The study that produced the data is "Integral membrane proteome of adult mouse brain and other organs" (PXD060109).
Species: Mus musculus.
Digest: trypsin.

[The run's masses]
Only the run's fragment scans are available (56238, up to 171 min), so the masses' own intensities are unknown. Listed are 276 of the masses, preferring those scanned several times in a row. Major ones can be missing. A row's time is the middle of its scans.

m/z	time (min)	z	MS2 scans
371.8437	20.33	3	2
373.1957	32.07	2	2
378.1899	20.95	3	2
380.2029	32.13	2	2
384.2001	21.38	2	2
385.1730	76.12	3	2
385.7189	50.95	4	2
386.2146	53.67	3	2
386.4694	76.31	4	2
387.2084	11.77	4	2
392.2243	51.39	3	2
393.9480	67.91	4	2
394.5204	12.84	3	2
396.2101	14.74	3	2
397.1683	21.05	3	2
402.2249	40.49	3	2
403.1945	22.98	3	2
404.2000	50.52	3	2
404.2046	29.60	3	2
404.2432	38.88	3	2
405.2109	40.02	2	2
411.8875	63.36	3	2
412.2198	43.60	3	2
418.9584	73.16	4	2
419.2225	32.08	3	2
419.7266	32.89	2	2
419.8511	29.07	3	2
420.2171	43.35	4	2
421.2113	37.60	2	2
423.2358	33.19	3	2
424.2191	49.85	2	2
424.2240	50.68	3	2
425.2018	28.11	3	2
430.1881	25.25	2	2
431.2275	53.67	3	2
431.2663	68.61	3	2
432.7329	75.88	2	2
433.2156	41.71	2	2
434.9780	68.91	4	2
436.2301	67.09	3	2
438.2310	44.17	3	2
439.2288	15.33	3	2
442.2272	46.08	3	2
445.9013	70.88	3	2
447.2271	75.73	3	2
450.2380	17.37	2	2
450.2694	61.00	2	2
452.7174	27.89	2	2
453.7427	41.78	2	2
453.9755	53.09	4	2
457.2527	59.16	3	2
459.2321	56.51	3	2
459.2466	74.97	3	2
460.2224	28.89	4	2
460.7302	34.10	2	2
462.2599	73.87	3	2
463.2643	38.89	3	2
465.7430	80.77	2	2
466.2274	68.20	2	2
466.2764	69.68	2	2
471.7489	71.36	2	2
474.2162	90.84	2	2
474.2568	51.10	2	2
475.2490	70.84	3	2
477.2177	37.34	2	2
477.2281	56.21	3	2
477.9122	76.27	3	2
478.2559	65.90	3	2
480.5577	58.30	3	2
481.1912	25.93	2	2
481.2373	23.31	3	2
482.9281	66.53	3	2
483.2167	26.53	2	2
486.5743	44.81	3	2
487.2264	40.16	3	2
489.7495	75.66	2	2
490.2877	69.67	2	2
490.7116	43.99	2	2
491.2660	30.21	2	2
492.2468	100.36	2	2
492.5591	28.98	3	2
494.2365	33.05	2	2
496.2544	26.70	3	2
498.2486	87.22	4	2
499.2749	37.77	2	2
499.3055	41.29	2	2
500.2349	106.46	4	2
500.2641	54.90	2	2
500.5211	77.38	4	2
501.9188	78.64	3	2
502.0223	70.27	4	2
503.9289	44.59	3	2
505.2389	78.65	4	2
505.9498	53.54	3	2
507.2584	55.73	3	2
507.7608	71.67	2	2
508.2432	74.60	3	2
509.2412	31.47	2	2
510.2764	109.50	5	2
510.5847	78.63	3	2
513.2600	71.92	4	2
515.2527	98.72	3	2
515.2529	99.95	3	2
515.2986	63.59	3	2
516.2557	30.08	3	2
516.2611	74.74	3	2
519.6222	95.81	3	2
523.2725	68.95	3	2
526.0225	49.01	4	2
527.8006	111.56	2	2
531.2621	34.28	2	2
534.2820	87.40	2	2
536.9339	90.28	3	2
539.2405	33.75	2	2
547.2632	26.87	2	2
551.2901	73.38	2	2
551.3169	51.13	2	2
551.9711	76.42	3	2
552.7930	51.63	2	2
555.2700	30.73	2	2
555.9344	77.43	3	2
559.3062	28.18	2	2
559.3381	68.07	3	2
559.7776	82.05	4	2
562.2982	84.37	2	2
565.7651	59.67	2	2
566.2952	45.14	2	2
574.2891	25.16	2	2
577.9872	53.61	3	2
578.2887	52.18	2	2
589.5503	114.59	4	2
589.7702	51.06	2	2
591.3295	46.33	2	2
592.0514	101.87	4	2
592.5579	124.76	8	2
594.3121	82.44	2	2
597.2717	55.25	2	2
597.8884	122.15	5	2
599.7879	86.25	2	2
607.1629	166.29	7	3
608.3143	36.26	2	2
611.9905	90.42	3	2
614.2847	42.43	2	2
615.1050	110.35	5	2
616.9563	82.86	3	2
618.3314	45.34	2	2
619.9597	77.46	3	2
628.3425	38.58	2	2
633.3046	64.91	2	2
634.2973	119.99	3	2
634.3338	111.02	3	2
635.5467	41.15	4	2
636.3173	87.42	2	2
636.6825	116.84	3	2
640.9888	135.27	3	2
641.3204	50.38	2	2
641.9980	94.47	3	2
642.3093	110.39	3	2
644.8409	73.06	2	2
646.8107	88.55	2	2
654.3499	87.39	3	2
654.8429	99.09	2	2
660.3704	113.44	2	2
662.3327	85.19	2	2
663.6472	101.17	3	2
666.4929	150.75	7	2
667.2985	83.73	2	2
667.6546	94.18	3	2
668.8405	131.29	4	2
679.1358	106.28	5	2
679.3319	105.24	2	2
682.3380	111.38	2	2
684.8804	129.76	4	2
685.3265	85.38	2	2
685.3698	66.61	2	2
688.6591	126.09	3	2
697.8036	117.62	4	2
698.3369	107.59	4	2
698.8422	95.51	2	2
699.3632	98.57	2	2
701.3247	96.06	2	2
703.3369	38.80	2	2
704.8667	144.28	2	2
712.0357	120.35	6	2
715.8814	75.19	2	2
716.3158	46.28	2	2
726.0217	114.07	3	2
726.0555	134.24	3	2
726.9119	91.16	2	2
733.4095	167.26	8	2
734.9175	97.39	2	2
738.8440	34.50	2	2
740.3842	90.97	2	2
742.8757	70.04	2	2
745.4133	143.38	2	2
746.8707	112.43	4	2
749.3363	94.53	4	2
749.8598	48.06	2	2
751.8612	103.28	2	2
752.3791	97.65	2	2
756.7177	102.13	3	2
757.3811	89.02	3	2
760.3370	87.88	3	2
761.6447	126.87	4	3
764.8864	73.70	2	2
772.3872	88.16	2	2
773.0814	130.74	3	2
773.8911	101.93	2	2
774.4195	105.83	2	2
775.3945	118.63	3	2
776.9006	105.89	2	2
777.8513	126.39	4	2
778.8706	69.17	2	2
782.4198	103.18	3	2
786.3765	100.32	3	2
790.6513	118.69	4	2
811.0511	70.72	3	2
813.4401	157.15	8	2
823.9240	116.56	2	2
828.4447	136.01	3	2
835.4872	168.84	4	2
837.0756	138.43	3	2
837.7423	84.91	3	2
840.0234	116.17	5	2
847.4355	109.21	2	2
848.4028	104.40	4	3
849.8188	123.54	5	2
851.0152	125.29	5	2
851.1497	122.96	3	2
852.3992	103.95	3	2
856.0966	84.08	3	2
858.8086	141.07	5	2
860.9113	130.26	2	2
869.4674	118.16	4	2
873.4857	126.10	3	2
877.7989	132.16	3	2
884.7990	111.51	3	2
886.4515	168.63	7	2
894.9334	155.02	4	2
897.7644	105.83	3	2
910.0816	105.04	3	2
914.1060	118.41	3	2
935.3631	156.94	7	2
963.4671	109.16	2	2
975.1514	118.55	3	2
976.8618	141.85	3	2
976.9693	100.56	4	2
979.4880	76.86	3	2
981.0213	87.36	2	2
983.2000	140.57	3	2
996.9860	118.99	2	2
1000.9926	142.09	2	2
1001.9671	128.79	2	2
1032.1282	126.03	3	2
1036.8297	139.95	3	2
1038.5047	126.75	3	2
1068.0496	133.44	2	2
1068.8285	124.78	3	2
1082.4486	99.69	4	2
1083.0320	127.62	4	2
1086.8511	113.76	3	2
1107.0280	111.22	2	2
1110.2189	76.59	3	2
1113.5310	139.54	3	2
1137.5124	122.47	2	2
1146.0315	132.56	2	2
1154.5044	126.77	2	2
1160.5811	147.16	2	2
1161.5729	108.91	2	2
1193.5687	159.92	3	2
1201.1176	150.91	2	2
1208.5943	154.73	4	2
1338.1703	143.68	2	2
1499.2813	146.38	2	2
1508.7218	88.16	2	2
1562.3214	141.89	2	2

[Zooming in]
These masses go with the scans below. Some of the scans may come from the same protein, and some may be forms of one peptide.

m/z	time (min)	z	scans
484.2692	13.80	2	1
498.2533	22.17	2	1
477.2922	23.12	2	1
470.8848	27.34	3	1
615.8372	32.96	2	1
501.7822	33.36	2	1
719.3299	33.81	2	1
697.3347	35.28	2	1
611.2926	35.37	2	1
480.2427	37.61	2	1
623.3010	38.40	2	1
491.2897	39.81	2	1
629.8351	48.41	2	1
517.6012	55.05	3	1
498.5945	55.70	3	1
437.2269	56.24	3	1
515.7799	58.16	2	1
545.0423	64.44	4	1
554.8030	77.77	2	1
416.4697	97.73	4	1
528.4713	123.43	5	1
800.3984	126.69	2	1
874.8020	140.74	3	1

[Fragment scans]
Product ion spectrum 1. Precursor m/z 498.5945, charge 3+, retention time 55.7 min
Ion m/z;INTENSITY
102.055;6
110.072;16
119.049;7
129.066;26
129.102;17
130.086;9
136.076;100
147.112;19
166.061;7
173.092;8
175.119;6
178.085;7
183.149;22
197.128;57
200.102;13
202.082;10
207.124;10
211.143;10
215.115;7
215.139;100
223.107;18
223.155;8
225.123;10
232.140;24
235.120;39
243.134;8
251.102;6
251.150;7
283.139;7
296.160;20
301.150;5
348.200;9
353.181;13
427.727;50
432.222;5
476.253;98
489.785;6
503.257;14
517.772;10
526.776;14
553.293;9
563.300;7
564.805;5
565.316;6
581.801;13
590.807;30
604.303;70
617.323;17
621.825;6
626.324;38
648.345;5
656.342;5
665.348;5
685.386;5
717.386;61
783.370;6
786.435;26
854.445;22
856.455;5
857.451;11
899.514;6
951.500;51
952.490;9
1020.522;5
Peptide call: EIAGATPHITAAEGR
Posterior probability: 0.99
Lower-ranked matches: n/a
From: MICOS complex subunit Mic60 (Immt, Q8CAQ8)
Ions assigned: 102.055 a1+, 110.072 imm H, 129.066 AG internal, 173.092 AT internal, 175.119 y1+, 200.102 AGA internal, 207.124 PH-CO internal, 215.115 y2-NH3+, 215.139 a2+, 223.155 HI-CO internal, 225.123 b2-H2O+, 232.140 y2+, 235.120 PH internal, 243.134 b2+, 251.150 HI internal, 296.160 b3-H2O+, 301.150 AGAT internal, 348.200 PHI internal, 353.181 b4-H2O+, 427.727 y8++, 432.222 y4+, 476.253 y9++, 503.257 y5+, 517.772 y10-H2O++, 526.776 y10++, 553.293 y11-H2O++, 581.801 y12-H2O++, 590.807 y12++, 604.303 y6+, 617.323 y13-H2O++, 626.324 y13++, 717.386 y7+, 854.445 y8+, 951.500 y9+

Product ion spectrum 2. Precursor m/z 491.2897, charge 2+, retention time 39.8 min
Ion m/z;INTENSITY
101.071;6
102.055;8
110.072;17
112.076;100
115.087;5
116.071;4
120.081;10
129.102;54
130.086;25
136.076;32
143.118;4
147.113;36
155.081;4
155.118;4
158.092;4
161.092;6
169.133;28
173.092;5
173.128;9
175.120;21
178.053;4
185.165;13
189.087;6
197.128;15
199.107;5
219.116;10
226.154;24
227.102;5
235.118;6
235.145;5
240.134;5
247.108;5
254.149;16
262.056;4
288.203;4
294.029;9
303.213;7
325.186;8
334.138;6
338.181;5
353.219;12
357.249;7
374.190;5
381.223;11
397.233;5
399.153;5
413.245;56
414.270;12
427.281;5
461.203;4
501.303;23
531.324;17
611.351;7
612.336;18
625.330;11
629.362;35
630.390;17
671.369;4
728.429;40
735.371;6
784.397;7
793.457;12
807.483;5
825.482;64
Peptide call: K[Formyl]PVQSGPLK
Posterior probability: 0.50
Lower-ranked matches: [Formyl]-KPVQSGPLK, probability 0.40
The fragments leave the site open.
From: MICOS complex subunit Mic60 (Immt, Q8CAQ8)
Ions assigned (best match): 101.071 imm Q, 129.102 a1+, 130.086 y1-NH3+, 147.113 y1+, 155.081 GP internal, 169.133 PV-CO internal, 197.128 PV internal, 226.154 a2+, 254.149 b2+, 325.186 PVQ internal, 353.219 b3+, 357.249 y3+, 413.245 y8++, 414.270 y4+, 501.303 y5+, 611.351 y6-H2O+, 612.336 y6-NH3+, 625.330 b6+, 629.362 y6+, 728.429 y7+, 825.482 y8+

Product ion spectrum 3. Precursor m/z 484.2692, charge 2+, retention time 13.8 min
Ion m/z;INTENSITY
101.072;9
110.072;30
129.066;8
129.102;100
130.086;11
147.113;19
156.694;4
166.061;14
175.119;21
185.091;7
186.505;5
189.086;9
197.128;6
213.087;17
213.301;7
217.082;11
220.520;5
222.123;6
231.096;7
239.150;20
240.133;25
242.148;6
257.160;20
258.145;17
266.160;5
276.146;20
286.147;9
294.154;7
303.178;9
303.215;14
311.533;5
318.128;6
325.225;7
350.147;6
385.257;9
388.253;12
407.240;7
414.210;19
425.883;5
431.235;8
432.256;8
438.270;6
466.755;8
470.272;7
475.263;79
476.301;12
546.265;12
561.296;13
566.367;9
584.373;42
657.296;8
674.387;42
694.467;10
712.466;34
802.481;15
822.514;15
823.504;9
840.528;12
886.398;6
Peptide call: [Formyl]-HKLEEKR
Posterior probability: 0.90
Lower-ranked matches: n/a
From: MICOS complex subunit Mic60 (Immt, Q8CAQ8)
Ions assigned: 110.072 imm H, 166.061 b1+, 175.119 y1+, 266.160 a2+, 276.146 b2-H2O+, 294.154 b2+, 303.215 y2+, 407.240 b3+, 432.256 y3+, 475.263 prec-H2O++, 561.296 y4+, 674.387 y5+, 802.481 y6+

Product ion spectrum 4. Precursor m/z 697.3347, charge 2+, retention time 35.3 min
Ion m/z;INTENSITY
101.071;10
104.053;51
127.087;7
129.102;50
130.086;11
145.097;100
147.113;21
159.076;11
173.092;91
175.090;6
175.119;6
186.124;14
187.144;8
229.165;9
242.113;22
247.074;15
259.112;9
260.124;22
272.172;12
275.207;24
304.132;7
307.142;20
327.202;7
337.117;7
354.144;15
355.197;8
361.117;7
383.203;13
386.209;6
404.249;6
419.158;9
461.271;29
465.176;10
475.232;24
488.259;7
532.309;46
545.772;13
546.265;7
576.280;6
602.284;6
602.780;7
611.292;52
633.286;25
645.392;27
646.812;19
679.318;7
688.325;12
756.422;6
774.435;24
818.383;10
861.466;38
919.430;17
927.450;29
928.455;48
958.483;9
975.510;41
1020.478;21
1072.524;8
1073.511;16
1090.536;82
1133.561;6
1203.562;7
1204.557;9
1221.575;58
Peptide call: TAMDNSEIAGEKK
Posterior probability: 0.99
Lower-ranked matches: n/a
From: MICOS complex subunit Mic60 (Immt, Q8CAQ8)
Ions assigned: 104.053 imm M, 129.102 y1-H2O+, 130.086 y1-NH3+, 145.097 a2+, 147.113 y1+, 173.092 b2+, 247.074 MD internal, 275.207 y2+, 304.132 b3+, 361.117 MDN internal, 404.249 y3+, 419.158 b4+, 461.271 y4+, 488.259 y9++, 532.309 y5+, 545.772 y10++, 602.284 y11-H2O++, 602.780 y11-NH3++, 611.292 y11++, 645.392 y6+, 646.812 y12++, 688.325 prec-H2O++, 756.422 y7-H2O+, 774.435 y7+, 861.466 y8+, 958.483 y9-NH3+, 975.510 y9+, 1072.524 y10-H2O+, 1073.511 y10-NH3+, 1090.536 y10+, 1203.562 y11-H2O+, 1204.557 y11-NH3+, 1221.575 y11+

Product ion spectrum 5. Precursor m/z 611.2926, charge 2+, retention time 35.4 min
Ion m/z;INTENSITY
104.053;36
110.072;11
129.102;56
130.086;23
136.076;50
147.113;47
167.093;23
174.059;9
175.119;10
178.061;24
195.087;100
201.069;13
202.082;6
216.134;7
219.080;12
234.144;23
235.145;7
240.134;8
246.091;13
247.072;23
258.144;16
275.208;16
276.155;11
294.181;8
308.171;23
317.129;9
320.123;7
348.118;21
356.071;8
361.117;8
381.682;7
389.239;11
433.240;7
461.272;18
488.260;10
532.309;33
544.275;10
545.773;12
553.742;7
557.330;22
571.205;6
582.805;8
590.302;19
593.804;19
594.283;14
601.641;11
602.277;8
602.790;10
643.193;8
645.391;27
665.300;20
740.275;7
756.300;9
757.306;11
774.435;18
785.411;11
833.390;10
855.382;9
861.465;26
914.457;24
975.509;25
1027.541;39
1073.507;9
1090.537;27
Compared with scan 4, this peptide measures about 172.08 Da lighter. Shared peaks include scan 4's y5+, y6+, y7+, y8+, y9+, y9++, y10+ and y10++. Shifted by that mass: scan 4's b4+ to 247.072 (b2+ here).
Peptide call: MDNSEIAGEKK
Posterior probability: 0.99
Lower-ranked matches: n/a
From: MICOS complex subunit Mic60 (Immt, Q8CAQ8)
Ions assigned: 104.053 imm M, 129.102 y1-H2O+, 130.086 y1-NH3+, 147.113 y1+, 219.080 a2+, 247.072 b2+, 258.144 y5-NH3++, 275.208 y2+, 361.117 b3+, 461.272 y4+, 488.260 y9++, 532.309 y5+, 545.773 y10++, 645.391 y6+, 774.435 y7+, 861.465 y8+, 975.509 y9+, 1073.507 y10-NH3+, 1090.537 y10+

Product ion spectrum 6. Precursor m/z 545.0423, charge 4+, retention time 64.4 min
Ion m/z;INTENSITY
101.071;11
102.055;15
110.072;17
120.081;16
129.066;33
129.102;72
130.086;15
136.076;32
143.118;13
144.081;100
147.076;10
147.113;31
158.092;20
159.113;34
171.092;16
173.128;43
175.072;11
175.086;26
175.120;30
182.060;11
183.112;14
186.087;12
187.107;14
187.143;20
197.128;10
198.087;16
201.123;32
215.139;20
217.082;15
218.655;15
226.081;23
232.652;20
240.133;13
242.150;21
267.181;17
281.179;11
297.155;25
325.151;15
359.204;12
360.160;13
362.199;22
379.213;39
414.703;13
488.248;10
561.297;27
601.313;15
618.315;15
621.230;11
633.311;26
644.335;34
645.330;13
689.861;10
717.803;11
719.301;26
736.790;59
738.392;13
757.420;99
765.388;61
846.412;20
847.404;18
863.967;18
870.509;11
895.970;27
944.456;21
Peptide call: ISSVSEVM[Oxidation]KDSKLPVAQSQK
Posterior probability: 0.90
Lower-ranked matches: n/a
From: MICOS complex subunit Mic60 (Immt, Q8CAQ8)
Ions assigned: 101.071 imm Q, 102.055 imm E, 129.102 y1-H2O+, 130.086 y1-NH3+, 147.113 y1+, 173.128 a2+, 183.112 b2-H2O+, 201.123 b2+, 362.199 y3+, 379.213 y7++, 561.297 y5+, 645.330 b12-H2O++, 738.392 y13++, 757.420 y7+, 863.967 y16-CH4SO++, 870.509 y8+, 895.970 y16++

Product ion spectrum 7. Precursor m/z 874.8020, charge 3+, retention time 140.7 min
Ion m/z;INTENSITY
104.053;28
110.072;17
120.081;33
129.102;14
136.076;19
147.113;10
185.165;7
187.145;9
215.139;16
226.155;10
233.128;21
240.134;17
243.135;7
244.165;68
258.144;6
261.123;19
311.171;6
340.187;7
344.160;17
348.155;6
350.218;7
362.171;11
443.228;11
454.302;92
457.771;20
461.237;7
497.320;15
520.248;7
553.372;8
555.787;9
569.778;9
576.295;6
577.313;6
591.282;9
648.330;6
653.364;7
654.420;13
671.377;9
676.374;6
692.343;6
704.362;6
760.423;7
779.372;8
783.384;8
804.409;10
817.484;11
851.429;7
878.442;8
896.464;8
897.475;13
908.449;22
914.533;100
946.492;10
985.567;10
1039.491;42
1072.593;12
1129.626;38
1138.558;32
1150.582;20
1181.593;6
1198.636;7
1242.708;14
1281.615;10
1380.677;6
Peptide call: [Formyl]-TIPYSDKLFGMVLGSAPYTVPLPK
Posterior probability: 0.70
Lower-ranked matches: T[Formyl]IPYSDKLFGMVLGSAPYTVPLPK, probability 0.05; anything else, probability 0.25
The fragments leave the site open.
From: MICOS complex subunit Mic60 (Immt, Q8CAQ8), if the peptide is right
Ions assigned (best match): 104.053 imm M, 120.081 imm F, 129.102 y1-H2O+, 136.076 imm Y, 147.113 y1+, 215.139 a2+, 226.155 y2-H2O+, 233.128 PY-CO internal, 240.134 LGS-H2O internal, 243.135 b2+, 244.165 y2+, 258.144 LGS internal, 261.123 PY internal, 340.187 b3+, 344.160 PYT-H2O internal, 348.155 PYS internal, 362.171 PYT internal, 454.302 y4+, 457.771 y8++, 461.237 IPYS internal, 553.372 y5+, 654.420 y6+, 671.377 PYTVPL internal, 704.362 PYSDKL internal, 817.484 y7+, 914.533 y8+, 946.492 b8+, 985.567 y9+, 1072.593 y10+, 1129.626 y11+, 1150.582 b10+, 1181.593 b22-NH3++, 1242.708 y12+, 1281.615 b11+, 1380.677 b12+

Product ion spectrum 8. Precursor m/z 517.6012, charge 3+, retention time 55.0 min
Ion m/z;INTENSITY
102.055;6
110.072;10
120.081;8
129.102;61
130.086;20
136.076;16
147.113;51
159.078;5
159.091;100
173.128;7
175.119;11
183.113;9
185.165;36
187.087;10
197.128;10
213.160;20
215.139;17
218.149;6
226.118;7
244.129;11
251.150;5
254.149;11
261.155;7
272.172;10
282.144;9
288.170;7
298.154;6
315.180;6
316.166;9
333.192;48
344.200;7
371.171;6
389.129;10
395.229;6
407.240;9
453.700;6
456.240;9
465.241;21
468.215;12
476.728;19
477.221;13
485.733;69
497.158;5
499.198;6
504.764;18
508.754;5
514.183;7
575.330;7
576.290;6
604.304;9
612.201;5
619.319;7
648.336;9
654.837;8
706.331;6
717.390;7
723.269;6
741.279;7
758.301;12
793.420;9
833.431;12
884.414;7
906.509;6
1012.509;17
Peptide call: EIAGATPH[Carbamidomethyl]ITAAEGR
Posterior probability: 0.40
Lower-ranked matches: anything else, probability 0.60
From: MICOS complex subunit Mic60 (Immt, Q8CAQ8), if the peptide is right
Ions assigned: 102.055 a1+, 110.072 imm H, 175.119 y1+, 215.139 a2+, 456.240 y8++, 465.241 b9-H2O++, 504.764 y9++, 604.304 y6+, 619.319 y12++, 654.837 y13++, 717.390 y7+

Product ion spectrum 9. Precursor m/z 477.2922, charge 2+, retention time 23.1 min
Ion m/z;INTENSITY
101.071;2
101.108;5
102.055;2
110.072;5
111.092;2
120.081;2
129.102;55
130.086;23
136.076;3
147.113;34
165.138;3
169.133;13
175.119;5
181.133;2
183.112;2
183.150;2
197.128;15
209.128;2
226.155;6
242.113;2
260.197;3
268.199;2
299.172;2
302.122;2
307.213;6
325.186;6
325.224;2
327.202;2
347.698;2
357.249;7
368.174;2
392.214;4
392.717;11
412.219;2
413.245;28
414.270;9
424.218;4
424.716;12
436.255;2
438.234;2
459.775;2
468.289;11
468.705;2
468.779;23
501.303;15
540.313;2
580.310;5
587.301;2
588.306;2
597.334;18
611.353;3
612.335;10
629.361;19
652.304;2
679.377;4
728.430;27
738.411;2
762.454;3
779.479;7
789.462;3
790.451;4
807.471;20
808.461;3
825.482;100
Peptide call: KPVQSGPLK
Posterior probability: 0.99
Lower-ranked matches: n/a
From: MICOS complex subunit Mic60 (Immt, Q8CAQ8)
Ions assigned: 101.071 imm Q, 101.108 a1+, 129.102 y1-H2O+, 130.086 y1-NH3+, 147.113 y1+, 169.133 PV-CO internal, 197.128 PV internal, 209.128 b2-NH3+, 226.155 b2+, 242.113 SGP internal, 260.197 y2+, 299.172 b6++, 307.213 b3-H2O+, 325.186 PVQ internal, 325.224 b3+, 347.698 b7++, 357.249 y3+, 412.219 PVQS internal, 413.245 y8++, 414.270 y4+, 436.255 b4-NH3+, 468.289 prec-H2O++, 468.779 prec-NH3++, 501.303 y5+, 540.313 b5+, 580.310 b6-NH3+, 597.334 b6+, 611.353 y6-H2O+, 612.335 y6-NH3+, 629.361 y6+, 728.430 y7+, 779.479 a8+, 789.462 b8-H2O+, 790.451 b8-NH3+, 807.471 b8+, 808.461 y8-NH3+, 825.482 y8+

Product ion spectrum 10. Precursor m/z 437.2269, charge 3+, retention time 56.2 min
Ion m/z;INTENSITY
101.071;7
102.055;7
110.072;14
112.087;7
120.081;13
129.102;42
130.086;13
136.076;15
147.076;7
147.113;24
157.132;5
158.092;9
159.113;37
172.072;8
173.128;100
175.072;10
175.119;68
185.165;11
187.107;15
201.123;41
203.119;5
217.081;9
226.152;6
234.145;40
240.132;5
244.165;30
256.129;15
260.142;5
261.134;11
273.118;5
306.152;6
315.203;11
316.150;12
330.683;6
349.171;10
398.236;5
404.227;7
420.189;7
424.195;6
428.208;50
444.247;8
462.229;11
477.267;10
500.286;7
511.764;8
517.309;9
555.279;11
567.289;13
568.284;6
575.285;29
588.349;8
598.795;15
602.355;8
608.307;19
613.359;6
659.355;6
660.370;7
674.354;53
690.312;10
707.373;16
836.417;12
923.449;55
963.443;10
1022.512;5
Against scan 6, the neutral mass is about 867.48 Da lighter. The peaks in common include scan 6's b2+ and y1+. Moved by the same mass, divided by the ion's charge: that scan's y16++ to 462.229 (y8++ here).
Peptide call: ISSVSEVMKDSK
Posterior probability: 0.99
Lower-ranked matches: n/a
From: MICOS complex subunit Mic60 (Immt, Q8CAQ8)
Ions assigned: 102.055 imm E, 129.102 y1-H2O+, 130.086 y1-NH3+, 147.113 y1+, 173.128 a2+, 201.123 b2+, 234.145 y2+, 316.150 VSE internal, 349.171 y3+, 462.229 y8++, 477.267 y4+, 511.764 y9++, 555.279 y10++, 598.795 y11++, 608.307 y5+, 707.373 y6+, 836.417 y7+, 923.449 y8+, 1022.512 y9+
Apparently also in the isolation window: SLVMEAPK (2+, m/z 437.74): 244.165 y2+, 315.203 y3+, 444.247 y4+, 575.285 y5+, 674.354 y6+

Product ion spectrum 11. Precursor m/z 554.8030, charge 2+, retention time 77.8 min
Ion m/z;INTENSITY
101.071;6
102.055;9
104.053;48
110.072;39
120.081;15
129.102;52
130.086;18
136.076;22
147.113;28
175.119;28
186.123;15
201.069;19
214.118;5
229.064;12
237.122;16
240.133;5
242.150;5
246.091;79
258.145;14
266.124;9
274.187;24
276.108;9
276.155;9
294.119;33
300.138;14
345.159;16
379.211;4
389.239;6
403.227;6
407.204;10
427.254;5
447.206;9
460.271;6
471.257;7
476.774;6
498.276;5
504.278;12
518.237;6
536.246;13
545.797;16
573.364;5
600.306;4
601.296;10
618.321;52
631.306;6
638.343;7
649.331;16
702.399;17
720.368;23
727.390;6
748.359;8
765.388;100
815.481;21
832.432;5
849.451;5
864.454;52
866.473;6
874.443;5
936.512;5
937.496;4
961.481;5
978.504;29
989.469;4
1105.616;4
Peptide call: [Formyl]-QHIELALEK
Posterior probability: 0.90
Lower-ranked matches: n/a
From: MICOS complex subunit Mic60 (Immt, Q8CAQ8)
Ions assigned: 101.071 imm Q, 102.055 imm E, 110.072 imm H, 129.102 y1-H2O+, 130.086 y1-NH3+, 147.113 y1+, 258.145 y2-H2O+, 266.124 a2+, 276.108 b2-H2O+, 276.155 y2+, 294.119 b2+, 379.211 a3+, 389.239 y3+, 407.204 b3+, 427.254 IELA internal, 460.271 y4+, 476.774 y8++, 518.237 b4-H2O+, 536.246 b4+, 545.797 prec-H2O++, 573.364 y5+, 649.331 b5+, 702.399 y6+, 720.368 b6+, 815.481 y7+

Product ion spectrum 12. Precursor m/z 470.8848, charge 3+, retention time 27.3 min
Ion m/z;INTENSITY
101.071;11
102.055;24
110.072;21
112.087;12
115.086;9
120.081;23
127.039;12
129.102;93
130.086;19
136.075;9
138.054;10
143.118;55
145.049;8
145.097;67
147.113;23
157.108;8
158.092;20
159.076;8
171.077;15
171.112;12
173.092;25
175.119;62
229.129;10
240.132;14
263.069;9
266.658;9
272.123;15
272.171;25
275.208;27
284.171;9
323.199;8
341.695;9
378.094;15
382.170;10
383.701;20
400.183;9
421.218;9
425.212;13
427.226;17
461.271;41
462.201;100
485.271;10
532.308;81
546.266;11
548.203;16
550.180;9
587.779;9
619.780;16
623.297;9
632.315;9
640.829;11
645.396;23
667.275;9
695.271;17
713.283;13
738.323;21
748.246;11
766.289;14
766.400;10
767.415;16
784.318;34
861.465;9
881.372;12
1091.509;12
Against scan 4, the neutral mass is about 16.98 Da heavier. Recurring here: that scan's b2+, y1+, y2+, y4+, y5+, y6+ and y8+. Moved by the same mass, divided by the ion's charge: scan 4's y11++ to 619.780.
Peptide call: TAM[Oxidation]DN[Deamidated]SEIAGEKK
Posterior probability: 0.98
Lower-ranked matches: n/a
From: MICOS complex subunit Mic60 (Immt, Q8CAQ8)
Ions assigned: 102.055 imm E, 129.102 y1-H2O+, 130.086 y1-NH3+, 145.097 a2+, 147.113 y1+, 173.092 b2+, 266.658 y5++, 275.208 y2+, 323.199 y6++, 378.094 M[Oxidation]DN[Deamidated] internal, 461.271 y4+, 532.308 y5+, 546.266 y10++, 550.180 b5+, 587.779 y11-CH4SO++, 619.780 y11++, 645.396 y6+, 748.246 b7-H2O+, 861.465 y8+, 1091.509 y10+

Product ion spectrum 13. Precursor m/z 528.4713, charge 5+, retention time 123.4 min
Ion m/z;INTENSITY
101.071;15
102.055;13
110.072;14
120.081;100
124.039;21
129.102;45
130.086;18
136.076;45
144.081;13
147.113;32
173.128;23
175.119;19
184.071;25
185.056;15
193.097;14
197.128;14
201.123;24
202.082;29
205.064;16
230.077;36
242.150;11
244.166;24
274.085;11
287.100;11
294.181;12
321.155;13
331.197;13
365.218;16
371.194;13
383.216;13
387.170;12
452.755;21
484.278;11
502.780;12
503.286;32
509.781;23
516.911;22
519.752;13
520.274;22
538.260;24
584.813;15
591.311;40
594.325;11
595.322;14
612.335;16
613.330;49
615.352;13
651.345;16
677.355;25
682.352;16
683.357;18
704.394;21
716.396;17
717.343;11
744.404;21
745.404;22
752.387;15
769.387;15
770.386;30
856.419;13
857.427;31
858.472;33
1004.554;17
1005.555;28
Peptide call: GM[Oxidation]SISDLAGKLSTDDLNSLIAHAHR
Posterior probability: 0.90
Lower-ranked matches: n/a
From: MICOS complex subunit Mic60 (Immt, Q8CAQ8)
Ions assigned: 110.072 imm H, 175.119 y1+, 205.064 b2+, 274.085 b3-H2O+, 383.216 y3+, 387.170 b4-H2O+, 452.755 y8++, 509.781 y9++, 520.274 y4+, 591.311 y5+, 704.394 y6+
Apparently also in the isolation window: QIIEQLSSGFFSPK (3+, m/z 527.62): 147.113 y1+, 242.150 b2+, 244.166 y2+, 331.197 y3+, 484.278 b4+, 612.335 b5+, 682.352 y6+, 769.387 y7+, 856.419 y8+

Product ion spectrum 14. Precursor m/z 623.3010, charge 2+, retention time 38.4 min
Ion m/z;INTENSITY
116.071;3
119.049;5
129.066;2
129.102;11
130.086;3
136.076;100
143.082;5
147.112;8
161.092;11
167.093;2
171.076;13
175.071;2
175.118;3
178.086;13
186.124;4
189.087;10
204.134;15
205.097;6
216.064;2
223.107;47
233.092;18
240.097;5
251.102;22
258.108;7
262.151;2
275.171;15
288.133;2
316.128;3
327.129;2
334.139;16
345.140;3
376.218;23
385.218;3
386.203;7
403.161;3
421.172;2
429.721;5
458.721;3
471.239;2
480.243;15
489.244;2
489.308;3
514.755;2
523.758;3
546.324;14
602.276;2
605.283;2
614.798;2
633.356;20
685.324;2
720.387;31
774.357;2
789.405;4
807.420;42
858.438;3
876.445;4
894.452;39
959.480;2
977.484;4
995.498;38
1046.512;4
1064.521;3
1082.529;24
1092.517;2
Peptide call: YSTSSSSGLTAGK
Posterior probability: 0.99
Lower-ranked matches: n/a
From: MICOS complex subunit Mic60 (Immt, Q8CAQ8)
Ions assigned: 129.066 AG internal, 129.102 y1-H2O+, 130.086 y1-NH3+, 136.076 imm Y, 147.112 y1+, 161.092 ST-CO internal, 171.076 ST-H2O internal, 175.071 SS internal, 186.124 y2-H2O+, 189.087 ST internal, 204.134 y2+, 223.107 a2+, 233.092 b2-H2O+, 251.102 b2+, 275.171 y3+, 334.139 b3-H2O+, 376.218 y4+, 421.172 b4-H2O+, 489.244 y11-H2O++, 546.324 y6+, 633.356 y7+, 720.387 y8+, 789.405 y9-H2O+, 807.420 y9+, 876.445 y10-H2O+, 894.452 y10+, 977.484 y11-H2O+, 995.498 y11+, 1064.521 y12-H2O+, 1082.529 y12+

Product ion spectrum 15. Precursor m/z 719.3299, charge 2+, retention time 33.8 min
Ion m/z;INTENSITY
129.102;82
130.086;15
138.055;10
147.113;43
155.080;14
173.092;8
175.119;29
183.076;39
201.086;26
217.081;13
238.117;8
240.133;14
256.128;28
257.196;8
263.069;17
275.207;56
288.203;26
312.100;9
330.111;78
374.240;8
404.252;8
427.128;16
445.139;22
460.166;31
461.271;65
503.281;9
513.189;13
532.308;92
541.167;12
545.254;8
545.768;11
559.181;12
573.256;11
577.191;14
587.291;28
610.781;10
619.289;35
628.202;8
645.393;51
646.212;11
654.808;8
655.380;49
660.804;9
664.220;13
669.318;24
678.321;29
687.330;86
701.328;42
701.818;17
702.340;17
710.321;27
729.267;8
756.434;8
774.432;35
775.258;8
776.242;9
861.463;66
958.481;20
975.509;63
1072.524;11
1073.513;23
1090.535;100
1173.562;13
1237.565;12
Compared with scan 12, the neutral mass is about 27.01 Da heavier. Shared peaks include that scan's y1+, y2+, y4+, y5+, y6+ and y8+. Moved by the same mass: scan 12's b5+ to 577.191.
Peptide call: [Formyl]-TAM[Oxidation]DNSEIAGEKK
Posterior probability: 0.80
Lower-ranked matches: T[Formyl]AM[Oxidation]DNSEIAGEKK, probability 0.10
The fragments leave the site open.
From: MICOS complex subunit Mic60 (Immt, Q8CAQ8)
Ions assigned (best match): 129.102 y1-H2O+, 130.086 y1-NH3+, 147.113 y1+, 173.092 a2+, 183.076 b2-H2O+, 201.086 b2+, 217.081 SE internal, 257.196 y2-H2O+, 263.069 M[Oxidation]D internal, 275.207 y2+, 330.111 b3-H2O+, 404.252 y3+, 445.139 b4-H2O+, 461.271 y4+, 513.189 b5-CH4SO+, 532.308 y5+, 545.768 y10++, 559.181 b5-H2O+, 577.191 b5+, 587.291 y11-CH4SO++, 610.781 y11-NH3++, 619.289 y11++, 645.393 y6+, 646.212 b6-H2O+, 654.808 y12++, 664.220 b6+, 687.330 prec-CH4SO++, 710.321 prec-H2O++, 729.267 b7-CH4SO+, 774.432 y7+, 775.258 b7-H2O+, 776.242 b7-NH3+, 861.463 y8+, 958.481 y9-NH3+, 975.509 y9+, 1072.524 y10-H2O+, 1073.513 y10-NH3+, 1090.535 y10+, 1237.565 y11+

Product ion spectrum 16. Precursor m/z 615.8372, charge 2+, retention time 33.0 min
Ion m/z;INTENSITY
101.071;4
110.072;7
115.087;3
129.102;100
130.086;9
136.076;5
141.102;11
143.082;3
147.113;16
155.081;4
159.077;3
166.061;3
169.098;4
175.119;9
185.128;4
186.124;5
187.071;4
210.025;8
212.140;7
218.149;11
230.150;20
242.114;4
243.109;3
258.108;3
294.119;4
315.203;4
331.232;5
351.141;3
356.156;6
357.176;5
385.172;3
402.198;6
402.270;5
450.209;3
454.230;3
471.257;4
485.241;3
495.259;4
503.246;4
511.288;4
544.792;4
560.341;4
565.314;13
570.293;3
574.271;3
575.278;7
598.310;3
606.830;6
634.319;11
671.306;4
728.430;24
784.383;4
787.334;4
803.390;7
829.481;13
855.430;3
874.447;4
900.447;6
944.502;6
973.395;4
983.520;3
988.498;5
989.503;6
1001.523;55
Peptide call: TKGDTPASAALAK
Posterior probability: 0.99
Lower-ranked matches: n/a
From: a variant or close relative of MICOS complex subunit Mic60 (Immt, Q8CAQ8)
Ions assigned: 115.087 AA-CO internal, 129.102 y1-H2O+, 130.086 y1-NH3+, 141.102 PA-CO internal, 143.082 AA internal, 147.113 y1+, 159.077 AS internal, 169.098 PA internal, 185.128 AL internal, 186.124 KG internal, 212.140 b2-H2O+, 218.149 y2+, 230.150 b2+, 331.232 y3+, 357.176 TPAS internal, 385.172 b4-NH3+, 402.198 b4+, 402.270 y4+, 503.246 b5+, 511.288 PASAAL internal, 560.341 y6+, 565.314 y12++, 606.830 prec-H2O++, 728.430 y8+, 829.481 y9+, 900.447 b10+, 944.502 y10+, 983.520 y11-H2O+, 1001.523 y11+

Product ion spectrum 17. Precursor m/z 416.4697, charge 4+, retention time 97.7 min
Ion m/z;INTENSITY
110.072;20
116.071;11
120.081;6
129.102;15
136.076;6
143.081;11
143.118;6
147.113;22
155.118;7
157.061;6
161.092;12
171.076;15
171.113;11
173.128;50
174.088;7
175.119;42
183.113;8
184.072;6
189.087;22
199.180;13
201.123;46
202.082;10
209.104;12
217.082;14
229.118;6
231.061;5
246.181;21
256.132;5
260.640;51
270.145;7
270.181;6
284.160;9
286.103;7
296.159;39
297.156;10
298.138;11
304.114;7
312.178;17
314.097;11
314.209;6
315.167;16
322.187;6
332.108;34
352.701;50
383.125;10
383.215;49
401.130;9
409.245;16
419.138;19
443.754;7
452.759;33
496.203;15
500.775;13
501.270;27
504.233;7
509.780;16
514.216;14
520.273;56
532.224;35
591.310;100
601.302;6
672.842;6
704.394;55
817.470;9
Relative to scan 13, this peptide measures about 975.47 Da lighter. The peaks in common include that scan's y1+, y3+, y4+, y5+, y6+, y8++ and y9++.
Peptide call: LSTDDLNSLIAHAHR
Posterior probability: 0.99
Lower-ranked matches: n/a
From: MICOS complex subunit Mic60 (Immt, Q8CAQ8)
Ions assigned: 110.072 imm H, 161.092 ST-CO internal, 171.076 ST-H2O internal, 173.128 a2+, 174.088 NS-CO internal, 175.119 y1+, 183.113 b2-H2O+, 184.072 NS-H2O internal, 189.087 ST internal, 201.123 b2+, 202.082 NS internal, 209.104 AH internal, 217.082 TD internal, 229.118 DL internal, 231.061 DD internal, 260.640 y4++, 284.160 b3-H2O+, 286.103 STD-H2O internal, 296.159 y5++, 297.156 LNS-H2O internal, 304.114 STD internal, 312.178 y2+, 314.097 TDD-H2O internal, 314.209 SLI internal, 315.167 LNS internal, 322.187 IAH internal, 332.108 TDD internal, 352.701 y6++, 383.215 y3+, 409.245 y7++, 419.138 STDD internal, 443.754 y8-H2O++, 452.759 y8++, 500.775 y9-H2O++, 501.270 y9-NH3++, 504.233 a5+, 509.780 y9++, 514.216 b5-H2O+, 520.273 y4+, 532.224 b5+, 591.310 y5+, 672.842 y12-NH3++, 704.394 y6+

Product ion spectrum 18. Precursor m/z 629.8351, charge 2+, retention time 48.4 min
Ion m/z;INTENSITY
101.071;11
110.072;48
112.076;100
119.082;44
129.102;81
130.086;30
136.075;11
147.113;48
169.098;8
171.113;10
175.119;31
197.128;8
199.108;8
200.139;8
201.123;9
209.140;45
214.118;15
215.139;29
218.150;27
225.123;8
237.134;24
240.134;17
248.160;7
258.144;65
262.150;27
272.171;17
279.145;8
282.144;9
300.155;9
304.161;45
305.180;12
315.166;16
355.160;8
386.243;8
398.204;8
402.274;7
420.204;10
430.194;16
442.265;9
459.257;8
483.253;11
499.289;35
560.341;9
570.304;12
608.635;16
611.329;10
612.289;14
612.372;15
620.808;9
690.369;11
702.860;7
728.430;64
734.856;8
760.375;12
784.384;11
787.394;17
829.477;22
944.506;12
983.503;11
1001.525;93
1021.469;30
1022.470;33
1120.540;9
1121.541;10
Compared with scan 16, this peptide measures about 28.00 Da heavier. The peaks in common include scan 16's y1+, y2+, y4+, y6+, y8+, y9+, y10+ and y11+. Moved by the same mass: that scan's b2+ to 258.144, b4+ to 430.194.
Peptide call: [Formyl]-TKGDTPASAALAK
Posterior probability: 0.60
Lower-ranked matches: TK[Formyl]GDTPASAALAK, probability 0.30; anything else, probability 0.10
The fragments leave the site open.
From: a variant or close relative of MICOS complex subunit Mic60 (Immt, Q8CAQ8)
Ions assigned (best match): 129.102 y1-H2O+, 130.086 y1-NH3+, 147.113 y1+, 200.139 y2-H2O+, 201.123 y2-NH3+, 218.150 y2+, 240.134 b2-H2O+, 258.144 b2+, 315.166 b3+, 398.204 PASAA internal, 402.274 y4+, 430.194 b4+, 560.341 y6+, 728.430 y8+, 829.477 y9+, 944.506 y10+, 1001.525 y11+

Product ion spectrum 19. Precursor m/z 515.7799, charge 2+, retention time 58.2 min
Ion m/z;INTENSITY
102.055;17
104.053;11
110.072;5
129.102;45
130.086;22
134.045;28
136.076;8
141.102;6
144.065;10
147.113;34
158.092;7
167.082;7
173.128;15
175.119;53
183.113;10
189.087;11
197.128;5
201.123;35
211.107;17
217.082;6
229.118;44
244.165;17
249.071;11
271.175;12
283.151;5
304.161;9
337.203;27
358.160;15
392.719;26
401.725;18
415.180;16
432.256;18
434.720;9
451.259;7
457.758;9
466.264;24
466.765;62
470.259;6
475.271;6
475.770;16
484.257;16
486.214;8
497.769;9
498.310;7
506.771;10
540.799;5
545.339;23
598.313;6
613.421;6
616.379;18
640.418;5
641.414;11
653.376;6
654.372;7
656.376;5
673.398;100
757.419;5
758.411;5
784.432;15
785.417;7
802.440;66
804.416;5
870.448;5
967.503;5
Peptide call: [Formyl]-TVEGALKER
Posterior probability: 0.85
Lower-ranked matches: anything else, probability 0.15
From: MICOS complex subunit Mic60 (Immt, Q8CAQ8)
Ions assigned: 102.055 a1+, 158.092 y1-NH3+, 175.119 y1+, 201.123 a2+, 211.107 b2-H2O+, 229.118 b2+, 304.161 y2+, 337.203 y6++, 358.160 b3+, 392.719 y7-H2O++, 401.725 y7++, 415.180 b4+, 432.256 y3+, 451.259 y8++, 486.214 b5+, 506.771 prec-H2O++, 545.339 y4+, 616.379 y5+, 656.376 y6-NH3+, 673.398 y6+, 784.432 y7-H2O+, 785.417 y7-NH3+, 802.440 y7+

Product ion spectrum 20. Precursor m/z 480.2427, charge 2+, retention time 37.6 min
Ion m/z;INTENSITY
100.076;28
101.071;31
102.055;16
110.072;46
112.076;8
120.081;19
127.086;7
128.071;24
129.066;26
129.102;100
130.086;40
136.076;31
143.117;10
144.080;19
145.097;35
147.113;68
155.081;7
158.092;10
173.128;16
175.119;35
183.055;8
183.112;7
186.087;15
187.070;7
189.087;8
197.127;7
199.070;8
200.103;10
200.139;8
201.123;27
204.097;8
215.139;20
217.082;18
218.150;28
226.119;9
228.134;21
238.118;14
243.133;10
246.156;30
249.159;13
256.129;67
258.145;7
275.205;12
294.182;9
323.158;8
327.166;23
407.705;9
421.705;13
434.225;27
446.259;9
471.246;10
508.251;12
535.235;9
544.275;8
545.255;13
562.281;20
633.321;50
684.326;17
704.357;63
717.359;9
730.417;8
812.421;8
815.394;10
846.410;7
Peptide call: [Formyl]-VQAAQSEAK
Posterior probability: 0.90
Lower-ranked matches: n/a
From: MICOS complex subunit Mic60 (Immt, Q8CAQ8)
Ions assigned: 100.076 a1+, 101.071 imm Q, 102.055 imm E, 128.071 b1+, 129.102 y1-H2O+, 130.086 y1-NH3+, 147.113 y1+, 189.087 SE-CO internal, 199.070 SE-H2O internal, 200.103 QA internal, 200.139 y2-H2O+, 201.123 y2-NH3+, 217.082 SE internal, 218.150 y2+, 228.134 a2+, 238.118 b2-H2O+, 256.129 b2+, 327.166 b3+, 407.705 y8-H2O++, 434.225 y4+, 508.251 b5-H2O+, 544.275 y5-H2O+, 545.255 y5-NH3+, 562.281 y5+, 633.321 y6+, 704.357 y7+, 815.394 y8-NH3+

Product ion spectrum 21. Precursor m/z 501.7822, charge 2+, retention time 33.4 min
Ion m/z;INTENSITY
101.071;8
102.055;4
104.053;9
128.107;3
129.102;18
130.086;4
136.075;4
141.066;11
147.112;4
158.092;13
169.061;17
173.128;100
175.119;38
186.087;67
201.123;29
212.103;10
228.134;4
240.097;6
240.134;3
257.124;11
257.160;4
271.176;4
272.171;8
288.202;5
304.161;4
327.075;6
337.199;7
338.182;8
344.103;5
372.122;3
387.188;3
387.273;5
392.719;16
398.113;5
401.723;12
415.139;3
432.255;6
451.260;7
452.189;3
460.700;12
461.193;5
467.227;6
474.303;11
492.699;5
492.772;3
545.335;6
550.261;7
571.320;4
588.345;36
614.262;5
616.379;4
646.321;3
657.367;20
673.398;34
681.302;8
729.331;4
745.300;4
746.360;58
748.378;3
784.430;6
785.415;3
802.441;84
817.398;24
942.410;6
Relative to scan 19, this peptide measures about 28.00 Da lighter. The peaks in common include scan 19's y3+, y4+, y5+, y6+, y6++, y7+, y7++ and y8++. Shifted by that mass: scan 19's b2+ to 201.123, b4+ to 387.188.
Peptide call: TVEGALKER
Posterior probability: 0.99
Lower-ranked matches: n/a
From: MICOS complex subunit Mic60 (Immt, Q8CAQ8)
Ions assigned: 102.055 imm E, 158.092 y1-NH3+, 173.128 a2+, 175.119 y1+, 201.123 b2+, 304.161 y2+, 337.199 y6++, 387.188 b4+, 392.719 y7-H2O++, 401.723 y7++, 432.255 y3+, 451.260 y8++, 492.772 prec-H2O++, 545.335 y4+, 616.379 y5+, 673.398 y6+, 784.430 y7-H2O+, 785.415 y7-NH3+, 802.441 y7+
Apparently also in the isolation window: ANAC[Carbamidomethyl]NSVIR (2+, m/z 502.75): 186.087 b2+, 257.124 b3+, 288.202 y2+, 387.273 y3+, 474.303 y4+, 588.345 y5+, 748.378 y6+

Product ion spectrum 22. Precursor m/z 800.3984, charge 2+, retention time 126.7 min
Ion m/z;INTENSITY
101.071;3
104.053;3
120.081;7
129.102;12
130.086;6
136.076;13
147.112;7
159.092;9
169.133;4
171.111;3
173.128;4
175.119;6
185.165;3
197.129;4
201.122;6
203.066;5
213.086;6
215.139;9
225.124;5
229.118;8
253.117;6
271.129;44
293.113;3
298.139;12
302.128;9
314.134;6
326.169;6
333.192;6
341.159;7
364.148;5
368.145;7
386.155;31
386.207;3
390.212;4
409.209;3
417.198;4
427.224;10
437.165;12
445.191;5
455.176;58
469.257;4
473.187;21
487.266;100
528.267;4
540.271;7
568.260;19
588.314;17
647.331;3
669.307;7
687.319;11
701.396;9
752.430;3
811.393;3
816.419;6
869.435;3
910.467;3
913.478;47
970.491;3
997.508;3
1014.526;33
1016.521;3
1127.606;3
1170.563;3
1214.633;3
Peptide call: [Formyl]-ELDSITPDITPGWK
Posterior probability: 0.85
Lower-ranked matches: anything else, probability 0.15
From: MICOS complex subunit Mic60 (Immt, Q8CAQ8)
Ions assigned: 129.102 y1-H2O+, 130.086 y1-NH3+, 147.112 y1+, 159.092 imm W, 173.128 SI-CO internal, 197.129 IT-H2O internal, 201.122 SI internal, 203.066 DS internal, 213.086 PD internal, 215.139 IT internal, 229.118 LD internal, 253.117 b2-H2O+, 271.129 b2+, 314.134 TPD internal, 326.169 PDI internal, 333.192 y2+, 341.159 PGW internal, 368.145 b3-H2O+, 386.155 b3+, 390.212 y3+, 417.198 DSIT internal, 445.191 a4+, 455.176 b4-H2O+, 469.257 y4-H2O+, 473.187 b4+, 487.266 y4+, 568.260 b5-H2O+, 588.314 y5+, 669.307 b6-H2O+, 687.319 b6+, 701.396 y6+, 816.419 y7+, 913.478 y8+, 1014.526 y9+, 1127.606 y10+, 1214.633 y11+

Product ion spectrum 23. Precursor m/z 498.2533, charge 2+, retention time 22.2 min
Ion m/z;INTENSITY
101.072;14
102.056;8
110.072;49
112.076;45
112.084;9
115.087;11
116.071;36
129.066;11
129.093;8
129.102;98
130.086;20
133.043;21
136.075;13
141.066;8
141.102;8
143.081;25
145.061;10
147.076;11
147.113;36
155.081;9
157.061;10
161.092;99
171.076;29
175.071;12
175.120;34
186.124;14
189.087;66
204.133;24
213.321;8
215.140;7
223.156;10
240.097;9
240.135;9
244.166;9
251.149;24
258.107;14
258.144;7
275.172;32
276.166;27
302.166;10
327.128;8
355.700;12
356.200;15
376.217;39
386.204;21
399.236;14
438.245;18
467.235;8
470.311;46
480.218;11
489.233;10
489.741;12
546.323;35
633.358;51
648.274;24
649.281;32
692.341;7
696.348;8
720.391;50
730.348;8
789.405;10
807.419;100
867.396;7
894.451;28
Relative to scan 14, this peptide measures about 250.10 Da lighter. The peaks in common include scan 14's y2+, y3+, y4+, y6+, y7+, y8+, y9+ and y10+.
Peptide call: TSSSSGLTAGK
Posterior probability: 0.99
Lower-ranked matches: n/a
From: MICOS complex subunit Mic60 (Immt, Q8CAQ8)
Ions assigned: 101.072 AG-CO internal, 129.066 AG internal, 129.102 y1-H2O+, 130.086 y1-NH3+, 145.061 SG internal, 147.076 SS-CO internal, 147.113 y1+, 157.061 SS-H2O internal, 161.092 a2+, 171.076 b2-H2O+, 175.071 SS internal, 186.124 y2-H2O+, 189.087 b2+, 204.133 y2+, 215.140 LT internal, 258.107 b3-H2O+, 258.144 y3-NH3+, 275.172 y3+, 376.217 y4+, 489.741 prec-NH3++, 546.323 y6+, 633.358 y7+, 720.391 y8+, 789.405 y9-H2O+, 807.419 y9+, 894.451 y10+

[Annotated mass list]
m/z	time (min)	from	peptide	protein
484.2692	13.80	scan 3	[Formyl]-HKLEEKR	Immt
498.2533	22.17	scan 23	TSSSSGLTAGK	Immt
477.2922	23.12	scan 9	KPVQSGPLK	Immt
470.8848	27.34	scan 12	TAM[Oxidation]DN[Deamidated]SEIAGEKK	Immt
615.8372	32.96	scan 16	TKGDTPASAALAK	a variant or close relative of Immt
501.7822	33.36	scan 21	TVEGALKER	Immt
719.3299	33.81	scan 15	[Formyl]-TAM[Oxidation]DNSEIAGEKK (site uncertain)	Immt
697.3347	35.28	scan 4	TAMDNSEIAGEKK	Immt
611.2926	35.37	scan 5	MDNSEIAGEKK	Immt
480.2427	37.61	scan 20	[Formyl]-VQAAQSEAK	Immt
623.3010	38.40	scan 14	YSTSSSSGLTAGK	Immt
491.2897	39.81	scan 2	K[Formyl]PVQSGPLK (site uncertain)	Immt
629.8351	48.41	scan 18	[Formyl]-TKGDTPASAALAK (site uncertain)	a variant or close relative of Immt
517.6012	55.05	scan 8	EIAGATPH[Carbamidomethyl]ITAAEGR (only a guess)	Immt, if the peptide is right
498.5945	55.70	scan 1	EIAGATPHITAAEGR	Immt
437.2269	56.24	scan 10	ISSVSEVMKDSK	Immt
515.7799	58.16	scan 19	[Formyl]-TVEGALKER	Immt
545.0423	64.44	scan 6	ISSVSEVM[Oxidation]KDSKLPVAQSQK	Immt
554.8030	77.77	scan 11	[Formyl]-QHIELALEK	Immt
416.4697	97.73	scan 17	LSTDDLNSLIAHAHR	Immt
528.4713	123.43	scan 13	GM[Oxidation]SISDLAGKLSTDDLNSLIAHAHR	Immt
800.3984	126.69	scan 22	[Formyl]-ELDSITPDITPGWK	Immt
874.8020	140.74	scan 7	[Formyl]-TIPYSDKLFGMVLGSAPYTVPLPK (uncertain)	Immt, if the peptide is right

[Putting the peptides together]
- Scans 1, 2, 3, 4, 5, 6, 9, 10, 11, 12, 13, 14, 15, 16, 17, 18, 19, 20, 21, 22 and 23: 16 peptides of MICOS complex subunit Mic60 (Immt, Q8CAQ8) or of its close relatives. Scans 7 and 8 may belong here too.